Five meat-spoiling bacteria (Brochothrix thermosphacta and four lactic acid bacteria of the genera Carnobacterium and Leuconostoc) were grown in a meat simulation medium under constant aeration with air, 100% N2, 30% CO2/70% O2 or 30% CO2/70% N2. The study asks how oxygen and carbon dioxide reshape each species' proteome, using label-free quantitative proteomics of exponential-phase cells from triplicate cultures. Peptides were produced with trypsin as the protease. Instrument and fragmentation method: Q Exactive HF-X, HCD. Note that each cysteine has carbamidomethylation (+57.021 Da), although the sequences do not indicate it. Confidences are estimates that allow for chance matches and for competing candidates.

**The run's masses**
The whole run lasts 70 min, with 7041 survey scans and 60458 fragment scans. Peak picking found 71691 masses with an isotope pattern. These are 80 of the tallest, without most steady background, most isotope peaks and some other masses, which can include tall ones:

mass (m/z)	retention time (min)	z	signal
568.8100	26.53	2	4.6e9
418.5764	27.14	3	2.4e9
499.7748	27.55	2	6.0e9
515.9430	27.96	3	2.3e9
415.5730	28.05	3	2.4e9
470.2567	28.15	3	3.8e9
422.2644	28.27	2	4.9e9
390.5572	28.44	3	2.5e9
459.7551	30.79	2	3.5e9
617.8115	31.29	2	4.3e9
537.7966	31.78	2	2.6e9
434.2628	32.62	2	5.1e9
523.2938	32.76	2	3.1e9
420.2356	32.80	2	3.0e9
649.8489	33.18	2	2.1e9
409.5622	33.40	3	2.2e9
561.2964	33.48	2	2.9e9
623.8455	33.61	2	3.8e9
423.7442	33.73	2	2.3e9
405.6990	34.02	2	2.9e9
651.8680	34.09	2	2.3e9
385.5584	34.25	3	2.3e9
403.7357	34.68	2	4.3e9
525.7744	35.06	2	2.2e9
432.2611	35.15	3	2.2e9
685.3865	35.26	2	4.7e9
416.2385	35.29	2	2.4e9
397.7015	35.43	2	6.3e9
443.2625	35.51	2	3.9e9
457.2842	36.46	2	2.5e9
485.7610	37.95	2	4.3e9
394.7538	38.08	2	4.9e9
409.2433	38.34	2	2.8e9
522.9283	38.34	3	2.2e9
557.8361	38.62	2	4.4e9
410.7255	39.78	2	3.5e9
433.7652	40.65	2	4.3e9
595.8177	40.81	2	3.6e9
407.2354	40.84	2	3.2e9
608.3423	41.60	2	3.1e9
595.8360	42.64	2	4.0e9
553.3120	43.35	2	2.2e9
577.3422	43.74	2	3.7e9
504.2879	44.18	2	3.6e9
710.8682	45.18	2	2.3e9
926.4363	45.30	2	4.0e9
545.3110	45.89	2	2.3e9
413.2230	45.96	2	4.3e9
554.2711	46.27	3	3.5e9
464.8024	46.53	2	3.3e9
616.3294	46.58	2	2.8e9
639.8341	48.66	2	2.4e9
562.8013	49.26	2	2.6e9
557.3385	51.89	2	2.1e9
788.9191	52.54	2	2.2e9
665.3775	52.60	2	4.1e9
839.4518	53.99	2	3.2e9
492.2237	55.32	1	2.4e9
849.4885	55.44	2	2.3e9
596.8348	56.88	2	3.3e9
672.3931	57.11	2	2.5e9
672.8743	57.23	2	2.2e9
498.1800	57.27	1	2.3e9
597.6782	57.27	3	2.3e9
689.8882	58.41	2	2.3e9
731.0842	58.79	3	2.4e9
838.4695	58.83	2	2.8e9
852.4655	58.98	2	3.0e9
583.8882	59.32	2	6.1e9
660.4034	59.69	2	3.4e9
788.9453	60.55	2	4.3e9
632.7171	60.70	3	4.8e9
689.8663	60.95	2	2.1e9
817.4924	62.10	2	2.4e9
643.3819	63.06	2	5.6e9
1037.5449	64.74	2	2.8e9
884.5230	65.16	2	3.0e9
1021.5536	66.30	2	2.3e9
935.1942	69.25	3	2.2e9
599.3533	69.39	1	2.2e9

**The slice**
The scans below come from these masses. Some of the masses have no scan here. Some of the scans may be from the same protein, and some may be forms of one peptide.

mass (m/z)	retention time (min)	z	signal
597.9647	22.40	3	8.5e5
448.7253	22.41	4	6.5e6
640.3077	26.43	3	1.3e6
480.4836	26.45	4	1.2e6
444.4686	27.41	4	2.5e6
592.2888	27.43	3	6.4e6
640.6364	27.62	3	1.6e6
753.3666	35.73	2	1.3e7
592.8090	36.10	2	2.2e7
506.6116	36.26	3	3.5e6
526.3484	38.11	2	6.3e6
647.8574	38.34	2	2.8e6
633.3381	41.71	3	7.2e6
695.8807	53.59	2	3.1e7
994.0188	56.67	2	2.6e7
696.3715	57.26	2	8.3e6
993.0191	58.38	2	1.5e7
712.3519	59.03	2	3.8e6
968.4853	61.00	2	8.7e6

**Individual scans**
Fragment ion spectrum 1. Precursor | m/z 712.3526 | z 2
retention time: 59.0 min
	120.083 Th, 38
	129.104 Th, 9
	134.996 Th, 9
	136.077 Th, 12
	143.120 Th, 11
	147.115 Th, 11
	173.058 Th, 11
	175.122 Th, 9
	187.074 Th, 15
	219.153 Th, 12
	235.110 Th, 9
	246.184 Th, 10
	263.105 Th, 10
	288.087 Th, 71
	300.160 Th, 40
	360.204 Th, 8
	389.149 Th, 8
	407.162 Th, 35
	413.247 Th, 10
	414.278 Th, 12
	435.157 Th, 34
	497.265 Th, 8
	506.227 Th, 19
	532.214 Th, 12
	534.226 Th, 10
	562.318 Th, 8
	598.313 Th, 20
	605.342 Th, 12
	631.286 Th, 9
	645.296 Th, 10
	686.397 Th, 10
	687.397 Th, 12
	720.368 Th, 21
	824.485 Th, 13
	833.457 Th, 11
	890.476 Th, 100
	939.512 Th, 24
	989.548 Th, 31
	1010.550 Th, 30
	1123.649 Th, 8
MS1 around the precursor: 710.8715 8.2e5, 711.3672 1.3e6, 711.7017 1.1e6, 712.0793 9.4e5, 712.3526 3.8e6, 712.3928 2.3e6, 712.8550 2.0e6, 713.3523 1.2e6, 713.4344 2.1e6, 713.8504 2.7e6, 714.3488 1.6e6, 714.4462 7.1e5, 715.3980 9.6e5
Annotation: 120.083: Imm-F, 129.104: y1-H2O, 147.115: y1, 173.058: b2, 235.110: internal-DF-CO, 246.184: y2, 263.105: internal-DF, 288.087: b3, 407.162: a4, 435.157: b4, 534.226: b5, 605.342: y5, 720.368: y6, 833.457: y7, 890.476: y8, 989.548: y9
Assignment: N(deam)GDFVGIDMDIVK 98%
From: Glutamine ABC transporter substrate-binding protein GlnH (BTBSAS_90038, A0A1D2L6T5)

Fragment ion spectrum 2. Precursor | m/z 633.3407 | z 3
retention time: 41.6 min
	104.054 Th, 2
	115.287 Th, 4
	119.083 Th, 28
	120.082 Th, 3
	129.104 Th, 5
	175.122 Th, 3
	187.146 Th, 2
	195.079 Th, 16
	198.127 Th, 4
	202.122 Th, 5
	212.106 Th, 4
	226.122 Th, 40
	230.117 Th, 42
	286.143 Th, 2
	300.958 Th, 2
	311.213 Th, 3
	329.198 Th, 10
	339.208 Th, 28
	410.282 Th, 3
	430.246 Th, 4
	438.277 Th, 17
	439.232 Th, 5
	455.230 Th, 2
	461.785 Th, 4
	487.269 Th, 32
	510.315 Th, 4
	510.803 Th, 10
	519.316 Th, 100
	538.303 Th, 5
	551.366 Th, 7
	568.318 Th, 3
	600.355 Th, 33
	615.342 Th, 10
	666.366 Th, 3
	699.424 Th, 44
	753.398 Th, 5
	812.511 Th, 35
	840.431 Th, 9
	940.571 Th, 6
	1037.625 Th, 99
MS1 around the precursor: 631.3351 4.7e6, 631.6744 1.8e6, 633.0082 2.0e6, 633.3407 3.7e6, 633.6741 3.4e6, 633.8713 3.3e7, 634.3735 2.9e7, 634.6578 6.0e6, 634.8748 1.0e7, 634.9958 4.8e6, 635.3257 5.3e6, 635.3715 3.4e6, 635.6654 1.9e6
Annotation: 104.054: Imm-M, 175.122: y1, 439.232: y3, 538.303: y4, 666.366: y5, 753.398: y6, 840.431: y7
Assignment: LKEITAVN(deam)GMSSQVYTR 50%; or LKEITAVNGMSSQVYTR isolated at M+1 40%
The 1 Da shift has two readings: isotope or deamidation.
From: Dihydrofolate reductase (CNY62_05085, A0A1D2LP81)

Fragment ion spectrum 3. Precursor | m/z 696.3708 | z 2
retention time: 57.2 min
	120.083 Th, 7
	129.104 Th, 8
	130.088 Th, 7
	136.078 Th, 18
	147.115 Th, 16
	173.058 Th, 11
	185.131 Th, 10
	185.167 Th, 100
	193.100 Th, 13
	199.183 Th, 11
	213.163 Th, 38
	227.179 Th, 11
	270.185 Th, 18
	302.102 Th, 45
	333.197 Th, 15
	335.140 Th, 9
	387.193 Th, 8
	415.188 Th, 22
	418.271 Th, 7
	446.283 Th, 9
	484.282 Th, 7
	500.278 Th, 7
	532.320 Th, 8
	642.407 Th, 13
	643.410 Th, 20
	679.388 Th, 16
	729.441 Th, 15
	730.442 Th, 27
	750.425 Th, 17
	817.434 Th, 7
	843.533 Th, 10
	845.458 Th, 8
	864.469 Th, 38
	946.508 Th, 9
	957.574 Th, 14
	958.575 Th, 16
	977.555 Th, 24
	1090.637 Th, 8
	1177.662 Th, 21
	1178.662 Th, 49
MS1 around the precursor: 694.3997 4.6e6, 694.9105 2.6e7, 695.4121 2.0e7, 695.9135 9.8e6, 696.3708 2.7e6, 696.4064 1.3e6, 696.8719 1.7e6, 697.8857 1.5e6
Annotation: 120.083: Imm-F, 129.104: y1-H2O, 130.088: y1-NH3, 147.115: y1, 173.058: b2, 302.102: b3, 387.193: a4, 415.188: b4, 418.271: y4, 532.320: y5, 679.388: y6, 750.425: y7, 864.469: y8, 977.555: y9, 1090.637: y10
Assignment: N(deam)GELLNAFNTGLK 98%
From: Glutamine ABC transporter substrate-binding protein GlnH (BTBSAS_90038, A0A1D2L6T5)

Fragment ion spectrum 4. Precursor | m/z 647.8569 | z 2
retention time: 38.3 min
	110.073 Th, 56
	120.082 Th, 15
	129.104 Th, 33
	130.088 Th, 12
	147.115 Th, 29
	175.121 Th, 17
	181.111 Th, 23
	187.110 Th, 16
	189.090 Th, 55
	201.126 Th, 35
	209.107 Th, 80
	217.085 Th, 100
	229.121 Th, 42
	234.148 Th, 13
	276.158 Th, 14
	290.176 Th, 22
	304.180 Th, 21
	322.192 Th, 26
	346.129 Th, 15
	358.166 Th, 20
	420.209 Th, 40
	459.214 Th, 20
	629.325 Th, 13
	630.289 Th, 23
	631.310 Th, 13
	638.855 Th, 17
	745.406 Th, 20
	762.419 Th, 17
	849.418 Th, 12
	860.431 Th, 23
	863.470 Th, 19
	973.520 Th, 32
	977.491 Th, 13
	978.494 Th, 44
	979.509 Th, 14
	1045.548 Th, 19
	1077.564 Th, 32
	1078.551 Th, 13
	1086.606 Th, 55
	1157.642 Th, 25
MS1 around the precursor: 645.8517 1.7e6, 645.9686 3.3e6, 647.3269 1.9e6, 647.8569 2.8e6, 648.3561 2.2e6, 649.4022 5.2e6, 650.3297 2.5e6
Annotation: 110.073: Imm-H, 175.121: y1, 181.111: a2, 209.107: b2, 304.180: b3-H2O, 322.192: b3, 638.855: parent-H2O^2+, 745.406: y7, 860.431: y8, 973.520: y9, 1086.606: y10, 1157.642: y11
Assignment: HALIDQLSGGQR 99%
From: ABC transporter ATP-binding protein (fhuC, A0A1D2LKN1)

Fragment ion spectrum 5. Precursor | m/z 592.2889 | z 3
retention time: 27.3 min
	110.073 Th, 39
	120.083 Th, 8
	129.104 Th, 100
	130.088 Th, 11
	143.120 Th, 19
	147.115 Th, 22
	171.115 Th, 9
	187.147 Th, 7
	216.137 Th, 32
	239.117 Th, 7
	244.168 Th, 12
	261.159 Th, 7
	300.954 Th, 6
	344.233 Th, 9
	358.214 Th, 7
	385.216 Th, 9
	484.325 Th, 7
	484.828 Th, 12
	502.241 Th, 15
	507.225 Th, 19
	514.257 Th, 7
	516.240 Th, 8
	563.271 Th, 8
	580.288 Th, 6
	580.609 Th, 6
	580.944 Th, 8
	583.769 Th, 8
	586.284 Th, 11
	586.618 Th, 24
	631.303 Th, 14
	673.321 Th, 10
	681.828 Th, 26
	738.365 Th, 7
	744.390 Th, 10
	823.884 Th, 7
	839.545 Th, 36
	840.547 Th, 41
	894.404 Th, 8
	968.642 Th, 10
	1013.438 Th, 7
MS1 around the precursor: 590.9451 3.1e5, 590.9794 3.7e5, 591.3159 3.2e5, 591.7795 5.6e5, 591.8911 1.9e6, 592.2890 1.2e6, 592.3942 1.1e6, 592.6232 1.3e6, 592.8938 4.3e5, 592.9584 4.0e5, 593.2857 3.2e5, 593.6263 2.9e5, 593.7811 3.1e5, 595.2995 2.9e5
Annotation: 110.073: Imm-H, 120.083: Imm-F, 129.104: y1-H2O, 130.088: y1-NH3, 147.115: y1, 507.225: b9-H2O^2+, 514.257: b5, 516.240: b9^2+, 580.288: y5-NH3, 586.284: parent-H2O^3+, 586.618: parent-NH3^3+, 631.303: y10^2+, 673.321: y11-NH3^2+, 681.828: y11^2+, 738.365: y12^2+, 744.390: y6, 894.404: b8
Assignment: (pyro)-QSTITHNEHFQANHK 90%
From: DUF2179 domain-containing protein (BTBSAS_60099, A0A2X0QMN4)

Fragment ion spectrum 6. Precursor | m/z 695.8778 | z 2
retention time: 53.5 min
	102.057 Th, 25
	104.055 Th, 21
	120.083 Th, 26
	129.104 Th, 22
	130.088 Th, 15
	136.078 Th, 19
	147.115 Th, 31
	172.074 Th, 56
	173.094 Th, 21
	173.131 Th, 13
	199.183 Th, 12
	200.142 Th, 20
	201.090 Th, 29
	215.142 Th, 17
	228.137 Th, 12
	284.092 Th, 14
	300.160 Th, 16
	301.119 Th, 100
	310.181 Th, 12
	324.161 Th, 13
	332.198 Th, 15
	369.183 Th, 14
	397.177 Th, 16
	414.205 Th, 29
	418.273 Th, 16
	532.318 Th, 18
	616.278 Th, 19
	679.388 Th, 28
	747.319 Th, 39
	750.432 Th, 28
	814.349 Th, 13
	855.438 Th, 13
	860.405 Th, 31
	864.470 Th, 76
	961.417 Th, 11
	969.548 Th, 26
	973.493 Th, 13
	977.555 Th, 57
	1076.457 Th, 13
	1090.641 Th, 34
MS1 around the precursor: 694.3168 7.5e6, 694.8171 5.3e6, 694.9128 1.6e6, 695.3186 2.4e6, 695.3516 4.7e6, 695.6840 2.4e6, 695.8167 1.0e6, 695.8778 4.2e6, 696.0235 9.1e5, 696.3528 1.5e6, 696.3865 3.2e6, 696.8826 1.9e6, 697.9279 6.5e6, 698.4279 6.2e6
Relative to scan 3, this peptide measures about 0.99 Da lighter. Recurring here: scan 3's y1, y4, y5, y6, y7, y8, y9 and y10. Moved by the same mass: scan 3's b2 to 172.074, b3 to 301.119, b4 to 414.205.
Annotation: 102.057: Imm-E, 120.083: Imm-F, 129.104: y1-H2O, 130.088: y1-NH3, 147.115: y1, 172.074: b2, 200.142: internal-LN-CO, 228.137: internal-LN, 284.092: b3-NH3, 300.160: internal-GEL, 301.119: b3, 397.177: b4-NH3, 414.205: b4, 418.273: y4, 532.318: y5, 679.388: y6, 750.432: y7, 864.470: y8, 973.493: b9, 977.555: y9, 1090.641: y10
Assignment: NGELLNAFNTGLK 99%
From: Glutamine ABC transporter substrate-binding protein GlnH (BTBSAS_90038, A0A1D2L6T5)
Probable second peptide in the scan: DRDTQMLLQQETMALYK, 3+, precursor 695.35. Ions: 310.181: y2, 616.278: b5, 747.319: b6, 855.438: y7, 860.405: b7

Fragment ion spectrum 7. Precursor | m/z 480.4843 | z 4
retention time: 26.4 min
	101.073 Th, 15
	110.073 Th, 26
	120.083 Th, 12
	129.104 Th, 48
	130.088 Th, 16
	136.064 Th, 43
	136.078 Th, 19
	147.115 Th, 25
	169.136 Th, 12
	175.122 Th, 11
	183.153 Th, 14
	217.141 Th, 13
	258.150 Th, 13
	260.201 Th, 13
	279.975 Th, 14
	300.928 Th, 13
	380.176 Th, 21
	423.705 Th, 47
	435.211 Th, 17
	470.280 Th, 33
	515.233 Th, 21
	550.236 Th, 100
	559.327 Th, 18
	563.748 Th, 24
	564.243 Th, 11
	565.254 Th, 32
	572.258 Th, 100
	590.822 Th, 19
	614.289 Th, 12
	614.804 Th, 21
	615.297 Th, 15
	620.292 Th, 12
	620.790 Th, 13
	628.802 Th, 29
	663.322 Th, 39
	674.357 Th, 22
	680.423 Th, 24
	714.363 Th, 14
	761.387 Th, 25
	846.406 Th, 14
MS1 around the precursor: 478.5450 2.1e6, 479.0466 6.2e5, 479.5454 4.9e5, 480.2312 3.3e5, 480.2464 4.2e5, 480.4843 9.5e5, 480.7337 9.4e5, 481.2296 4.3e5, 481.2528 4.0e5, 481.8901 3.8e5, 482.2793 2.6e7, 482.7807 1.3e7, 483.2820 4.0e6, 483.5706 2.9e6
Annotation: 101.073: Imm-Q, 110.073: Imm-H, 129.104: y1-H2O, 130.088: y1-NH3, 147.115: y1, 258.150: y2-NH3, 435.211: y3, 515.233: b9^2+, 550.236: y4, 563.748: b10-NH3^2+, 572.258: b10^2+, 614.289: b5-H2O, 620.292: b11-NH3^2+, 620.790: b11-NH3^2+ 13C, 628.802: b11^2+, 663.322: y5
Assignment: DNHKHPNGENIIDCQK 90%
From: DUF2179 domain-containing protein (BTBSAS_60099, A0A2X0QMN4)

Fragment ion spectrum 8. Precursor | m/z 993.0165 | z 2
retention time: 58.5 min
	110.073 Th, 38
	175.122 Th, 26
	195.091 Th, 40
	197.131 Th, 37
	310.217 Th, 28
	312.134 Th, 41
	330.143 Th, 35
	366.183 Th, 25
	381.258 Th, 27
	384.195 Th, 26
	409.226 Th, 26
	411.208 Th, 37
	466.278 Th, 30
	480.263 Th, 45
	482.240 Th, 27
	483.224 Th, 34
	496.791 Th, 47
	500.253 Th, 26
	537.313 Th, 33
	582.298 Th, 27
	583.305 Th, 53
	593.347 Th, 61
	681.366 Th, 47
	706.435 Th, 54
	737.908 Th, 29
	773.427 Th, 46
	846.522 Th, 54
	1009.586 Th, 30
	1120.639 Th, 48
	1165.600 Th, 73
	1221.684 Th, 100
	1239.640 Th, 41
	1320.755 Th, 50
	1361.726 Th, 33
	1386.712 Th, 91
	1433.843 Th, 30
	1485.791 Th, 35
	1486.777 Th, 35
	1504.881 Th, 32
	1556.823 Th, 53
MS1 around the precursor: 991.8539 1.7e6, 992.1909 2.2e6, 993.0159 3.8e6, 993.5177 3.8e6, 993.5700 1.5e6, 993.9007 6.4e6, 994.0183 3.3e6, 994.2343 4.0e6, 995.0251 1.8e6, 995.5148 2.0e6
Annotation: 310.217: internal-PVL, 312.134: b4-H2O, 330.143: b4, 381.258: internal-PVLA, 411.208: b5-H2O, 466.278: y4, 482.240: b6-H2O, 483.224: b6-NH3, 500.253: b6, 537.313: y5, 582.298: b7-NH3, 846.522: y8, 1009.586: y9, 1239.640: y11, 1386.712: y12, 1485.791: y13, 1556.823: y14
Assignment: AGNSVAVFDDYPVLAYGVK 90%
From: Glutamine ABC transporter substrate-binding protein GlnH (BTBSAS_90038, A0A1D2L6T5)

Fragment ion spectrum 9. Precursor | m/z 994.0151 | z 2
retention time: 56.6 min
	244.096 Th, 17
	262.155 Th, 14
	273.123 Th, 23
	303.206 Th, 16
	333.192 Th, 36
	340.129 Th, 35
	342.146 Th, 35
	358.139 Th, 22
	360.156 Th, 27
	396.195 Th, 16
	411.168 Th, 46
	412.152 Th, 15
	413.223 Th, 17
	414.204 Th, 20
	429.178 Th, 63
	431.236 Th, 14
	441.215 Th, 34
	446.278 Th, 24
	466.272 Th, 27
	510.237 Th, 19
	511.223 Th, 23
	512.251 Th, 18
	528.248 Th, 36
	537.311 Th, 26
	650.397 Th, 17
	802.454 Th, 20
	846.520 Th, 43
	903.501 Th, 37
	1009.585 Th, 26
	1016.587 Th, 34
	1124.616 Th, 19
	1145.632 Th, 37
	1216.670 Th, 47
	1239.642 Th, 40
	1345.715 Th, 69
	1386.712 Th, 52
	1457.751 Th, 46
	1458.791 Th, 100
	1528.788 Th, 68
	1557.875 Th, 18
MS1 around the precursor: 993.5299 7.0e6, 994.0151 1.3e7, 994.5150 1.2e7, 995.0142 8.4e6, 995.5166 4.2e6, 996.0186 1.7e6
Annotation: 273.123: b3, 303.206: y3, 342.146: b4-H2O, 360.156: b4, 441.215: b5-H2O, 466.272: y4, 512.251: b6-H2O, 537.311: y5, 650.397: y6, 846.520: y8, 1009.585: y9, 1124.616: y10, 1239.642: y11, 1386.712: y12, 1457.751: y13, 1528.788: y14
Assignment: TGNSVAAFDDYPVLAYGVK 90%
From: Glutamine ABC transporter substrate-binding protein GlnH (BTBSAS_90038, A0A1D2L6T5)
Probable second peptide in the scan: ENNAVIEAELTNEIIASR, 2+, precursor 993.53. Ions: 244.096: b2, 262.155: y2, 333.192: y3, 358.139: b3, 429.178: b4, 446.278: y4, 528.248: b5, 802.454: y7, 903.501: y8, 1016.587: y9, 1145.632: y10, 1216.670: y11, 1345.715: y12, 1458.791: y13, 1557.875: y14

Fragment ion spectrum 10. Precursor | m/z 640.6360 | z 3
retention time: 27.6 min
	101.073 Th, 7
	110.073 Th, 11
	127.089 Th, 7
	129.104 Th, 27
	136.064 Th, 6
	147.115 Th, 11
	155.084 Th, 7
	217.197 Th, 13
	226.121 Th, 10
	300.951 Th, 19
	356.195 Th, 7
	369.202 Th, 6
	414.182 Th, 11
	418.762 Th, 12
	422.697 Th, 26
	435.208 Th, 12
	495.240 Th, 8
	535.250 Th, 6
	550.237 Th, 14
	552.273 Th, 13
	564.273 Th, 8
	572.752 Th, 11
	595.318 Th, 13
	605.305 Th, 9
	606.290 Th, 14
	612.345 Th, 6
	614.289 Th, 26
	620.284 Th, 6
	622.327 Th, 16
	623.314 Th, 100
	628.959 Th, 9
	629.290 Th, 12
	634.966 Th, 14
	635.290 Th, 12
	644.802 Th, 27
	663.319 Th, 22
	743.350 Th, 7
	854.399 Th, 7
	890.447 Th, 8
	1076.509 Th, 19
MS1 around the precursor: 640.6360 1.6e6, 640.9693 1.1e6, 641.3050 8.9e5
Relative to scan 7, the neutral mass is about 0.98 Da heavier. The peaks in common include that scan's y1, y3, y4 and y5. Moved by the same mass, divided by the ion's charge: scan 7's b10^2+ to 572.752, b11^2+ to 629.290.
Annotation: 101.073: Imm-Q, 110.073: Imm-H, 129.104: y1-H2O, 147.115: y1, 414.182: b7-NH3^2+, 422.697: b7^2+, 435.208: y3, 495.240: b4, 550.237: y4, 572.752: b10^2+, 614.289: b5-H2O, 620.284: b11-H2O^2+, 629.290: b11^2+, 634.966: parent-NH3^3+, 644.802: y11^2+, 663.319: y5, 743.350: b13^2+, 890.447: y7, 1076.509: y9
Assignment: DNHKHPN(deam)GENIIDCQK 95%
From: DUF2179 domain-containing protein (BTBSAS_60099, A0A2X0QMN4)

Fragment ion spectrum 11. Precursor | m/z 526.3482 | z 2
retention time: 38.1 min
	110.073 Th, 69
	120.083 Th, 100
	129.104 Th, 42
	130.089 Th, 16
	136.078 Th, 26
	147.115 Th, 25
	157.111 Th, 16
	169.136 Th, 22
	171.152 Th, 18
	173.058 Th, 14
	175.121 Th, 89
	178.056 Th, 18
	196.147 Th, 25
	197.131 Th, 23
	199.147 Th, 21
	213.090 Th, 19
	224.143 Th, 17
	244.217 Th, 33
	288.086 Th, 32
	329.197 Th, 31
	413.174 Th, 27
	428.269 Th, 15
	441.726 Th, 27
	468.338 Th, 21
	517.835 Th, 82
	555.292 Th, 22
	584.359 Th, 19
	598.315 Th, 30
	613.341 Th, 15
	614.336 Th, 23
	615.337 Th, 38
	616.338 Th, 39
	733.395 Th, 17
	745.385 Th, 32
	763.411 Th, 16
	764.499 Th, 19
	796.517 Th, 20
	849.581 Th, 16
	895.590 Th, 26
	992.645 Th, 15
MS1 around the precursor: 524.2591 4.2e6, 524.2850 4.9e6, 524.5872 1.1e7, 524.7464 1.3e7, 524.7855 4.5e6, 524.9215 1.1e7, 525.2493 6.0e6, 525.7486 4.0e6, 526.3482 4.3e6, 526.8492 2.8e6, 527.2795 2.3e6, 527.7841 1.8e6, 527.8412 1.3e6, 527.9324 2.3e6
Annotation: 157.111: y1-H2O, 175.121: y1, 468.338: b4, 517.835: parent-NH3^2+, 584.359: y5, 764.499: b7, 796.517: y7, 895.590: y8
Assignment: RVVIPQAIR 99%
From: Glutamine ABC transporter substrate-binding protein GlnH (BTBSAS_90038, A0A1D2L6T5)

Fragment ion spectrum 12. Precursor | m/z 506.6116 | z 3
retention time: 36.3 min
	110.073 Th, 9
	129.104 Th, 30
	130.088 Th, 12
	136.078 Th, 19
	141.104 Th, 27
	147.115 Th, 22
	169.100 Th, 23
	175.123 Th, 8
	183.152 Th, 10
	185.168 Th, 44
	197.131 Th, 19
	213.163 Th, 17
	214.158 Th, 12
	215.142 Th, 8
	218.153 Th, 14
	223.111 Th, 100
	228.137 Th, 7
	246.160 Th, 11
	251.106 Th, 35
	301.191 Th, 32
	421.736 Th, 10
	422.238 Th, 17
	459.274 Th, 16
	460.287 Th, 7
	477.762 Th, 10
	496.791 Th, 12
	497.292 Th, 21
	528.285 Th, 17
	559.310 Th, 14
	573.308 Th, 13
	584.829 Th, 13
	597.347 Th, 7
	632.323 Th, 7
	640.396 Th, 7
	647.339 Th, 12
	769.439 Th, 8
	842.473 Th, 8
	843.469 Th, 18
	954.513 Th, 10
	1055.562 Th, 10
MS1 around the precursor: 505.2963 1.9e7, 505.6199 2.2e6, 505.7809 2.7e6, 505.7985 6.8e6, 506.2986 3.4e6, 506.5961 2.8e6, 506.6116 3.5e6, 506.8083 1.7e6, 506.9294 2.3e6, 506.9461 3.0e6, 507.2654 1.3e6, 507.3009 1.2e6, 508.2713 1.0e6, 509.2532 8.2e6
Annotation: 110.073: Imm-H, 129.104: y1-H2O, 130.088: y1-NH3, 136.078: Imm-Y, 147.115: y1, 185.168: internal-VL-CO, 197.131: internal-LT-H2O, 213.163: internal-VL, 215.142: internal-LT, 218.153: y2, 223.111: a2, 251.106: b2, 460.287: y4, 477.762: y8^2+, 528.285: y9^2+, 584.829: y10^2+, 597.347: y5, 954.513: y8, 1055.562: y9
Assignment: SYVLTTQQHLEAK 99%
From: Dihydrofolate reductase (CNY62_05085, A0A1D2LP81)

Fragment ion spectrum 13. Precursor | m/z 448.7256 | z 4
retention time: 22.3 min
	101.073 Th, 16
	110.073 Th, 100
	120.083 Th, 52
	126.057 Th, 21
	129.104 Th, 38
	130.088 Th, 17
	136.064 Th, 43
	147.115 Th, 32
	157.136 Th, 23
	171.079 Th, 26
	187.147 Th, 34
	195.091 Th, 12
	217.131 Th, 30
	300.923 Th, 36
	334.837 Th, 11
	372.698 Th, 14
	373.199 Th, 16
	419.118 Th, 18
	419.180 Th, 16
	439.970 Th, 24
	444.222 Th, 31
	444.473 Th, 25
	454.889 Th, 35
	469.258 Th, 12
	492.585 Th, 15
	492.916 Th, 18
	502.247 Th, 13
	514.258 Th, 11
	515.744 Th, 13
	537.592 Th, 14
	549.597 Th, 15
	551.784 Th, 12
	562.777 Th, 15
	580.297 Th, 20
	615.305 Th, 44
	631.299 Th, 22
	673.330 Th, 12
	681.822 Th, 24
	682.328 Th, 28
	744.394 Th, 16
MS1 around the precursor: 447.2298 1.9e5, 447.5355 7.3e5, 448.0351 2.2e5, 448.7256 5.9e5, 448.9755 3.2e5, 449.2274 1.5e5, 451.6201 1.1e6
Against scan 5, this peptide measures about 17.03 Da heavier. Shared peaks include that scan's y1, y6, y10^2+ and y11^2+.
Annotation: 101.073: a1, 110.073: Imm-H, 120.083: Imm-F, 129.104: y1-H2O, 130.088: y1-NH3, 147.115: y1, 372.698: y6^2+, 444.222: parent-H2O^4+, 444.473: parent-NH3^4+, 454.889: y11^3+, 469.258: y4, 492.585: y12^3+, 492.916: y12^3+ 13C, 514.258: b5-NH3, 515.744: b9-H2O^2+, 562.777: y9^2+, 580.297: y5-NH3, 631.299: y10^2+, 681.822: y11^2+, 682.328: y11^2+ 13C, 744.394: y6
Assignment: QSTITHNEHFQANHK 90%
From: DUF2179 domain-containing protein (BTBSAS_60099, A0A2X0QMN4)

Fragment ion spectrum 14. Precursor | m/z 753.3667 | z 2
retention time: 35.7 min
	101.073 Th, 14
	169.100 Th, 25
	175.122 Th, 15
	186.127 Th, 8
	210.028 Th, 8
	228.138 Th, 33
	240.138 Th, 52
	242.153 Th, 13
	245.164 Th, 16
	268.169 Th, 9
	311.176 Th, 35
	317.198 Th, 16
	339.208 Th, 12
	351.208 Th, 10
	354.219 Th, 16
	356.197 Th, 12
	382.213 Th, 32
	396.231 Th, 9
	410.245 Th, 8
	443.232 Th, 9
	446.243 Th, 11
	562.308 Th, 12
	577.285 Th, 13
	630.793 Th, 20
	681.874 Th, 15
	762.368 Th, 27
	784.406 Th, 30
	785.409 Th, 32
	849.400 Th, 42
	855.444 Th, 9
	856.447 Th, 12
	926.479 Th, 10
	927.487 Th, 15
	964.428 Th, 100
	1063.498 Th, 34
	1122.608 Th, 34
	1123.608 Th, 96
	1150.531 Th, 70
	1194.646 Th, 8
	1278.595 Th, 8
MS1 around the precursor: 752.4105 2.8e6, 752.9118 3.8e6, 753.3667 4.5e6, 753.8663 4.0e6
Annotation: 101.073: Imm-Q, 175.122: y1, 228.138: b3, 242.153: internal-IQ, 317.198: y3, 356.197: b4, 443.232: b5, 446.243: y4, 577.285: y5, 630.793: y12-H2O^2+, 762.368: y7, 849.400: y8, 964.428: y9, 1063.498: y10, 1150.531: y11, 1278.595: y12
Assignment: GGIQSVDSGQMEAAR 99%
From: Glutamine ABC transporter substrate-binding protein GlnH (BTBSAS_90038, A0A1D2L6T5)

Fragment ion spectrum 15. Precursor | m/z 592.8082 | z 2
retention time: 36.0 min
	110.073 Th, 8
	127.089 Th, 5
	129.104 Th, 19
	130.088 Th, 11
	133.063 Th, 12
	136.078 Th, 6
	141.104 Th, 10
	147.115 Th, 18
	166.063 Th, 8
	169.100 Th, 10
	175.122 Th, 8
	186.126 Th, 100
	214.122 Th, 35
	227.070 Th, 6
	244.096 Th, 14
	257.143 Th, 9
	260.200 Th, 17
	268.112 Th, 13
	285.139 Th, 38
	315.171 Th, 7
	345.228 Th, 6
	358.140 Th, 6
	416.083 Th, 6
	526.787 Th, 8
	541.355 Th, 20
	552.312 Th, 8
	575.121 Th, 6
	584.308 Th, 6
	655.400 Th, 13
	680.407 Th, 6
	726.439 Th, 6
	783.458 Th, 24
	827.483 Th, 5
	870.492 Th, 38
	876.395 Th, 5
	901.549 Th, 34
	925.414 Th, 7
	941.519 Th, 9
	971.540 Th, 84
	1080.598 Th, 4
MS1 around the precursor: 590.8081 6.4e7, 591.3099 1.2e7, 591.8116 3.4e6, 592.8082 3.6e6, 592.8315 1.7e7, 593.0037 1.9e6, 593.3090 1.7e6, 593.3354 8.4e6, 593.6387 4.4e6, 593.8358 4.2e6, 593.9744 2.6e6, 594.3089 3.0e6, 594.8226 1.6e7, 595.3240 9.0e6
Annotation: 129.104: y1-H2O, 130.088: y1-NH3, 136.078: Imm-Y, 147.115: y1, 227.070: b2-NH3, 244.096: b2, 260.200: y2, 358.140: b3, 526.787: y8-NH3^2+, 552.312: y4, 680.407: y5, 827.483: y6, 925.414: b7, 941.519: y7
Assignment: DQNFKYEIK 99%
From: Glutamine ABC transporter substrate-binding protein GlnH (BTBSAS_90038, A0A1D2L6T5)

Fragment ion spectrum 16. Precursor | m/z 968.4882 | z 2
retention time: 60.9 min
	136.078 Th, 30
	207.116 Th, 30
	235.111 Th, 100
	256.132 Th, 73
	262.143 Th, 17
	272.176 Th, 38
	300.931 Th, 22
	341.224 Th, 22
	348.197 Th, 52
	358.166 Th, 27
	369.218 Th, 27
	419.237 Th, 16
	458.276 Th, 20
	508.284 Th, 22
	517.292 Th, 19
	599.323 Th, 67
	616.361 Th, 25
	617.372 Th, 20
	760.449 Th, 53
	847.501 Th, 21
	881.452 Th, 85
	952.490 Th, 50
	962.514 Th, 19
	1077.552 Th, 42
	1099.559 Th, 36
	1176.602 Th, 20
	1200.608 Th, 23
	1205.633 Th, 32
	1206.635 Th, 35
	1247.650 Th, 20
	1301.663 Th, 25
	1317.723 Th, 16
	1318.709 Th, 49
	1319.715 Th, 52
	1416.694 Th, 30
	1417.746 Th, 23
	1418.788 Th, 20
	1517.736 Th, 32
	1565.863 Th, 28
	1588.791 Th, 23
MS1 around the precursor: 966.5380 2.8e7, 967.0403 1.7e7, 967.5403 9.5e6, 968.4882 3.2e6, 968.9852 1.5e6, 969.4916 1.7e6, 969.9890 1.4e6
Annotation: 136.078: Imm-Y, 207.116: a2, 235.111: b2, 262.143: y2, 348.197: b3, 419.237: b4, 508.284: y4, 881.452: y7, 952.490: y8, 1099.559: y9, 1200.608: y10, 1301.663: y11, 1416.694: y12, 1517.736: y13, 1588.791: y14
Assignment: YAIATDTTFAPFEFVDK 99%
From: Glutamine ABC transporter substrate-binding protein GlnH (BTBSAS_90038, A0A1D2L6T5)

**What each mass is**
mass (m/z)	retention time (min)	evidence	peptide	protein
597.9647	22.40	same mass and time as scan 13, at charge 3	QSTITHNEHFQANHK	DUF2179 domain-containing protein (A0A2X0QMN4)
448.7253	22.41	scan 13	QSTITHNEHFQANHK	DUF2179 domain-containing protein (A0A2X0QMN4)
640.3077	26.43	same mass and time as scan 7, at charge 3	DNHKHPNGENIIDCQK	DUF2179 domain-containing protein (A0A2X0QMN4)
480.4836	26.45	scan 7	DNHKHPNGENIIDCQK	DUF2179 domain-containing protein (A0A2X0QMN4)
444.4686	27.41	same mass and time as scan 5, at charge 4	(pyro)-QSTITHNEHFQANHK	DUF2179 domain-containing protein (A0A2X0QMN4)
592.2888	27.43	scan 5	(pyro)-QSTITHNEHFQANHK	DUF2179 domain-containing protein (A0A2X0QMN4)
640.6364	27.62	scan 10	DNHKHPN(deam)GENIIDCQK	DUF2179 domain-containing protein (A0A2X0QMN4)
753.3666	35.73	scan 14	GGIQSVDSGQMEAAR	Glutamine ABC transporter substrate-binding protein GlnH (A0A1D2L6T5)
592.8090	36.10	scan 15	DQNFKYEIK	Glutamine ABC transporter substrate-binding protein GlnH (A0A1D2L6T5)
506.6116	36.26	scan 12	SYVLTTQQHLEAK	Dihydrofolate reductase (A0A1D2LP81)
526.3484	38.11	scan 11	RVVIPQAIR	Glutamine ABC transporter substrate-binding protein GlnH (A0A1D2L6T5)
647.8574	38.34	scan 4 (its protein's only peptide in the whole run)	HALIDQLSGGQR	fhuC (rests on one peptide)
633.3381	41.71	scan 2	LKEITAVN(deam)GMSSQVYTR (uncertain)	Dihydrofolate reductase (A0A1D2LP81)
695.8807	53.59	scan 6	NGELLNAFNTGLK	Glutamine ABC transporter substrate-binding protein GlnH (A0A1D2L6T5)
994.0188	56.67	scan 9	TGNSVAAFDDYPVLAYGVK	Glutamine ABC transporter substrate-binding protein GlnH (A0A1D2L6T5)
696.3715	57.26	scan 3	N(deam)GELLNAFNTGLK	Glutamine ABC transporter substrate-binding protein GlnH (A0A1D2L6T5)
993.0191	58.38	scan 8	AGNSVAVFDDYPVLAYGVK	Glutamine ABC transporter substrate-binding protein GlnH (A0A1D2L6T5)
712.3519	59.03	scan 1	N(deam)GDFVGIDMDIVK	Glutamine ABC transporter substrate-binding protein GlnH (A0A1D2L6T5)
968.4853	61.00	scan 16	YAIATDTTFAPFEFVDK	Glutamine ABC transporter substrate-binding protein GlnH (A0A1D2L6T5)

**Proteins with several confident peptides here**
- Scans 1, 3, 6, 8, 9, 11, 14, 15 and 16: 8 peptides of Glutamine ABC transporter substrate-binding protein GlnH (BTBSAS_90038, A0A1D2L6T5). These scans cover residues 180-198, 270-299, 304-312, 416-434, 460-472, 608-622 and 634-642 of its 720 residues.
- Scans 2 and 12: 2 peptides of Dihydrofolate reductase (CNY62_05085, A0A1D2LP81). These scans cover residues 77-89 and 162-178 of its 178 residues.
- Scans 5, 7, 10 and 13: 2 peptides of DUF2179 domain-containing protein (BTBSAS_60099, A0A2X0QMN4). These scans cover residues 303-318 and 331-345 of its 349 residues.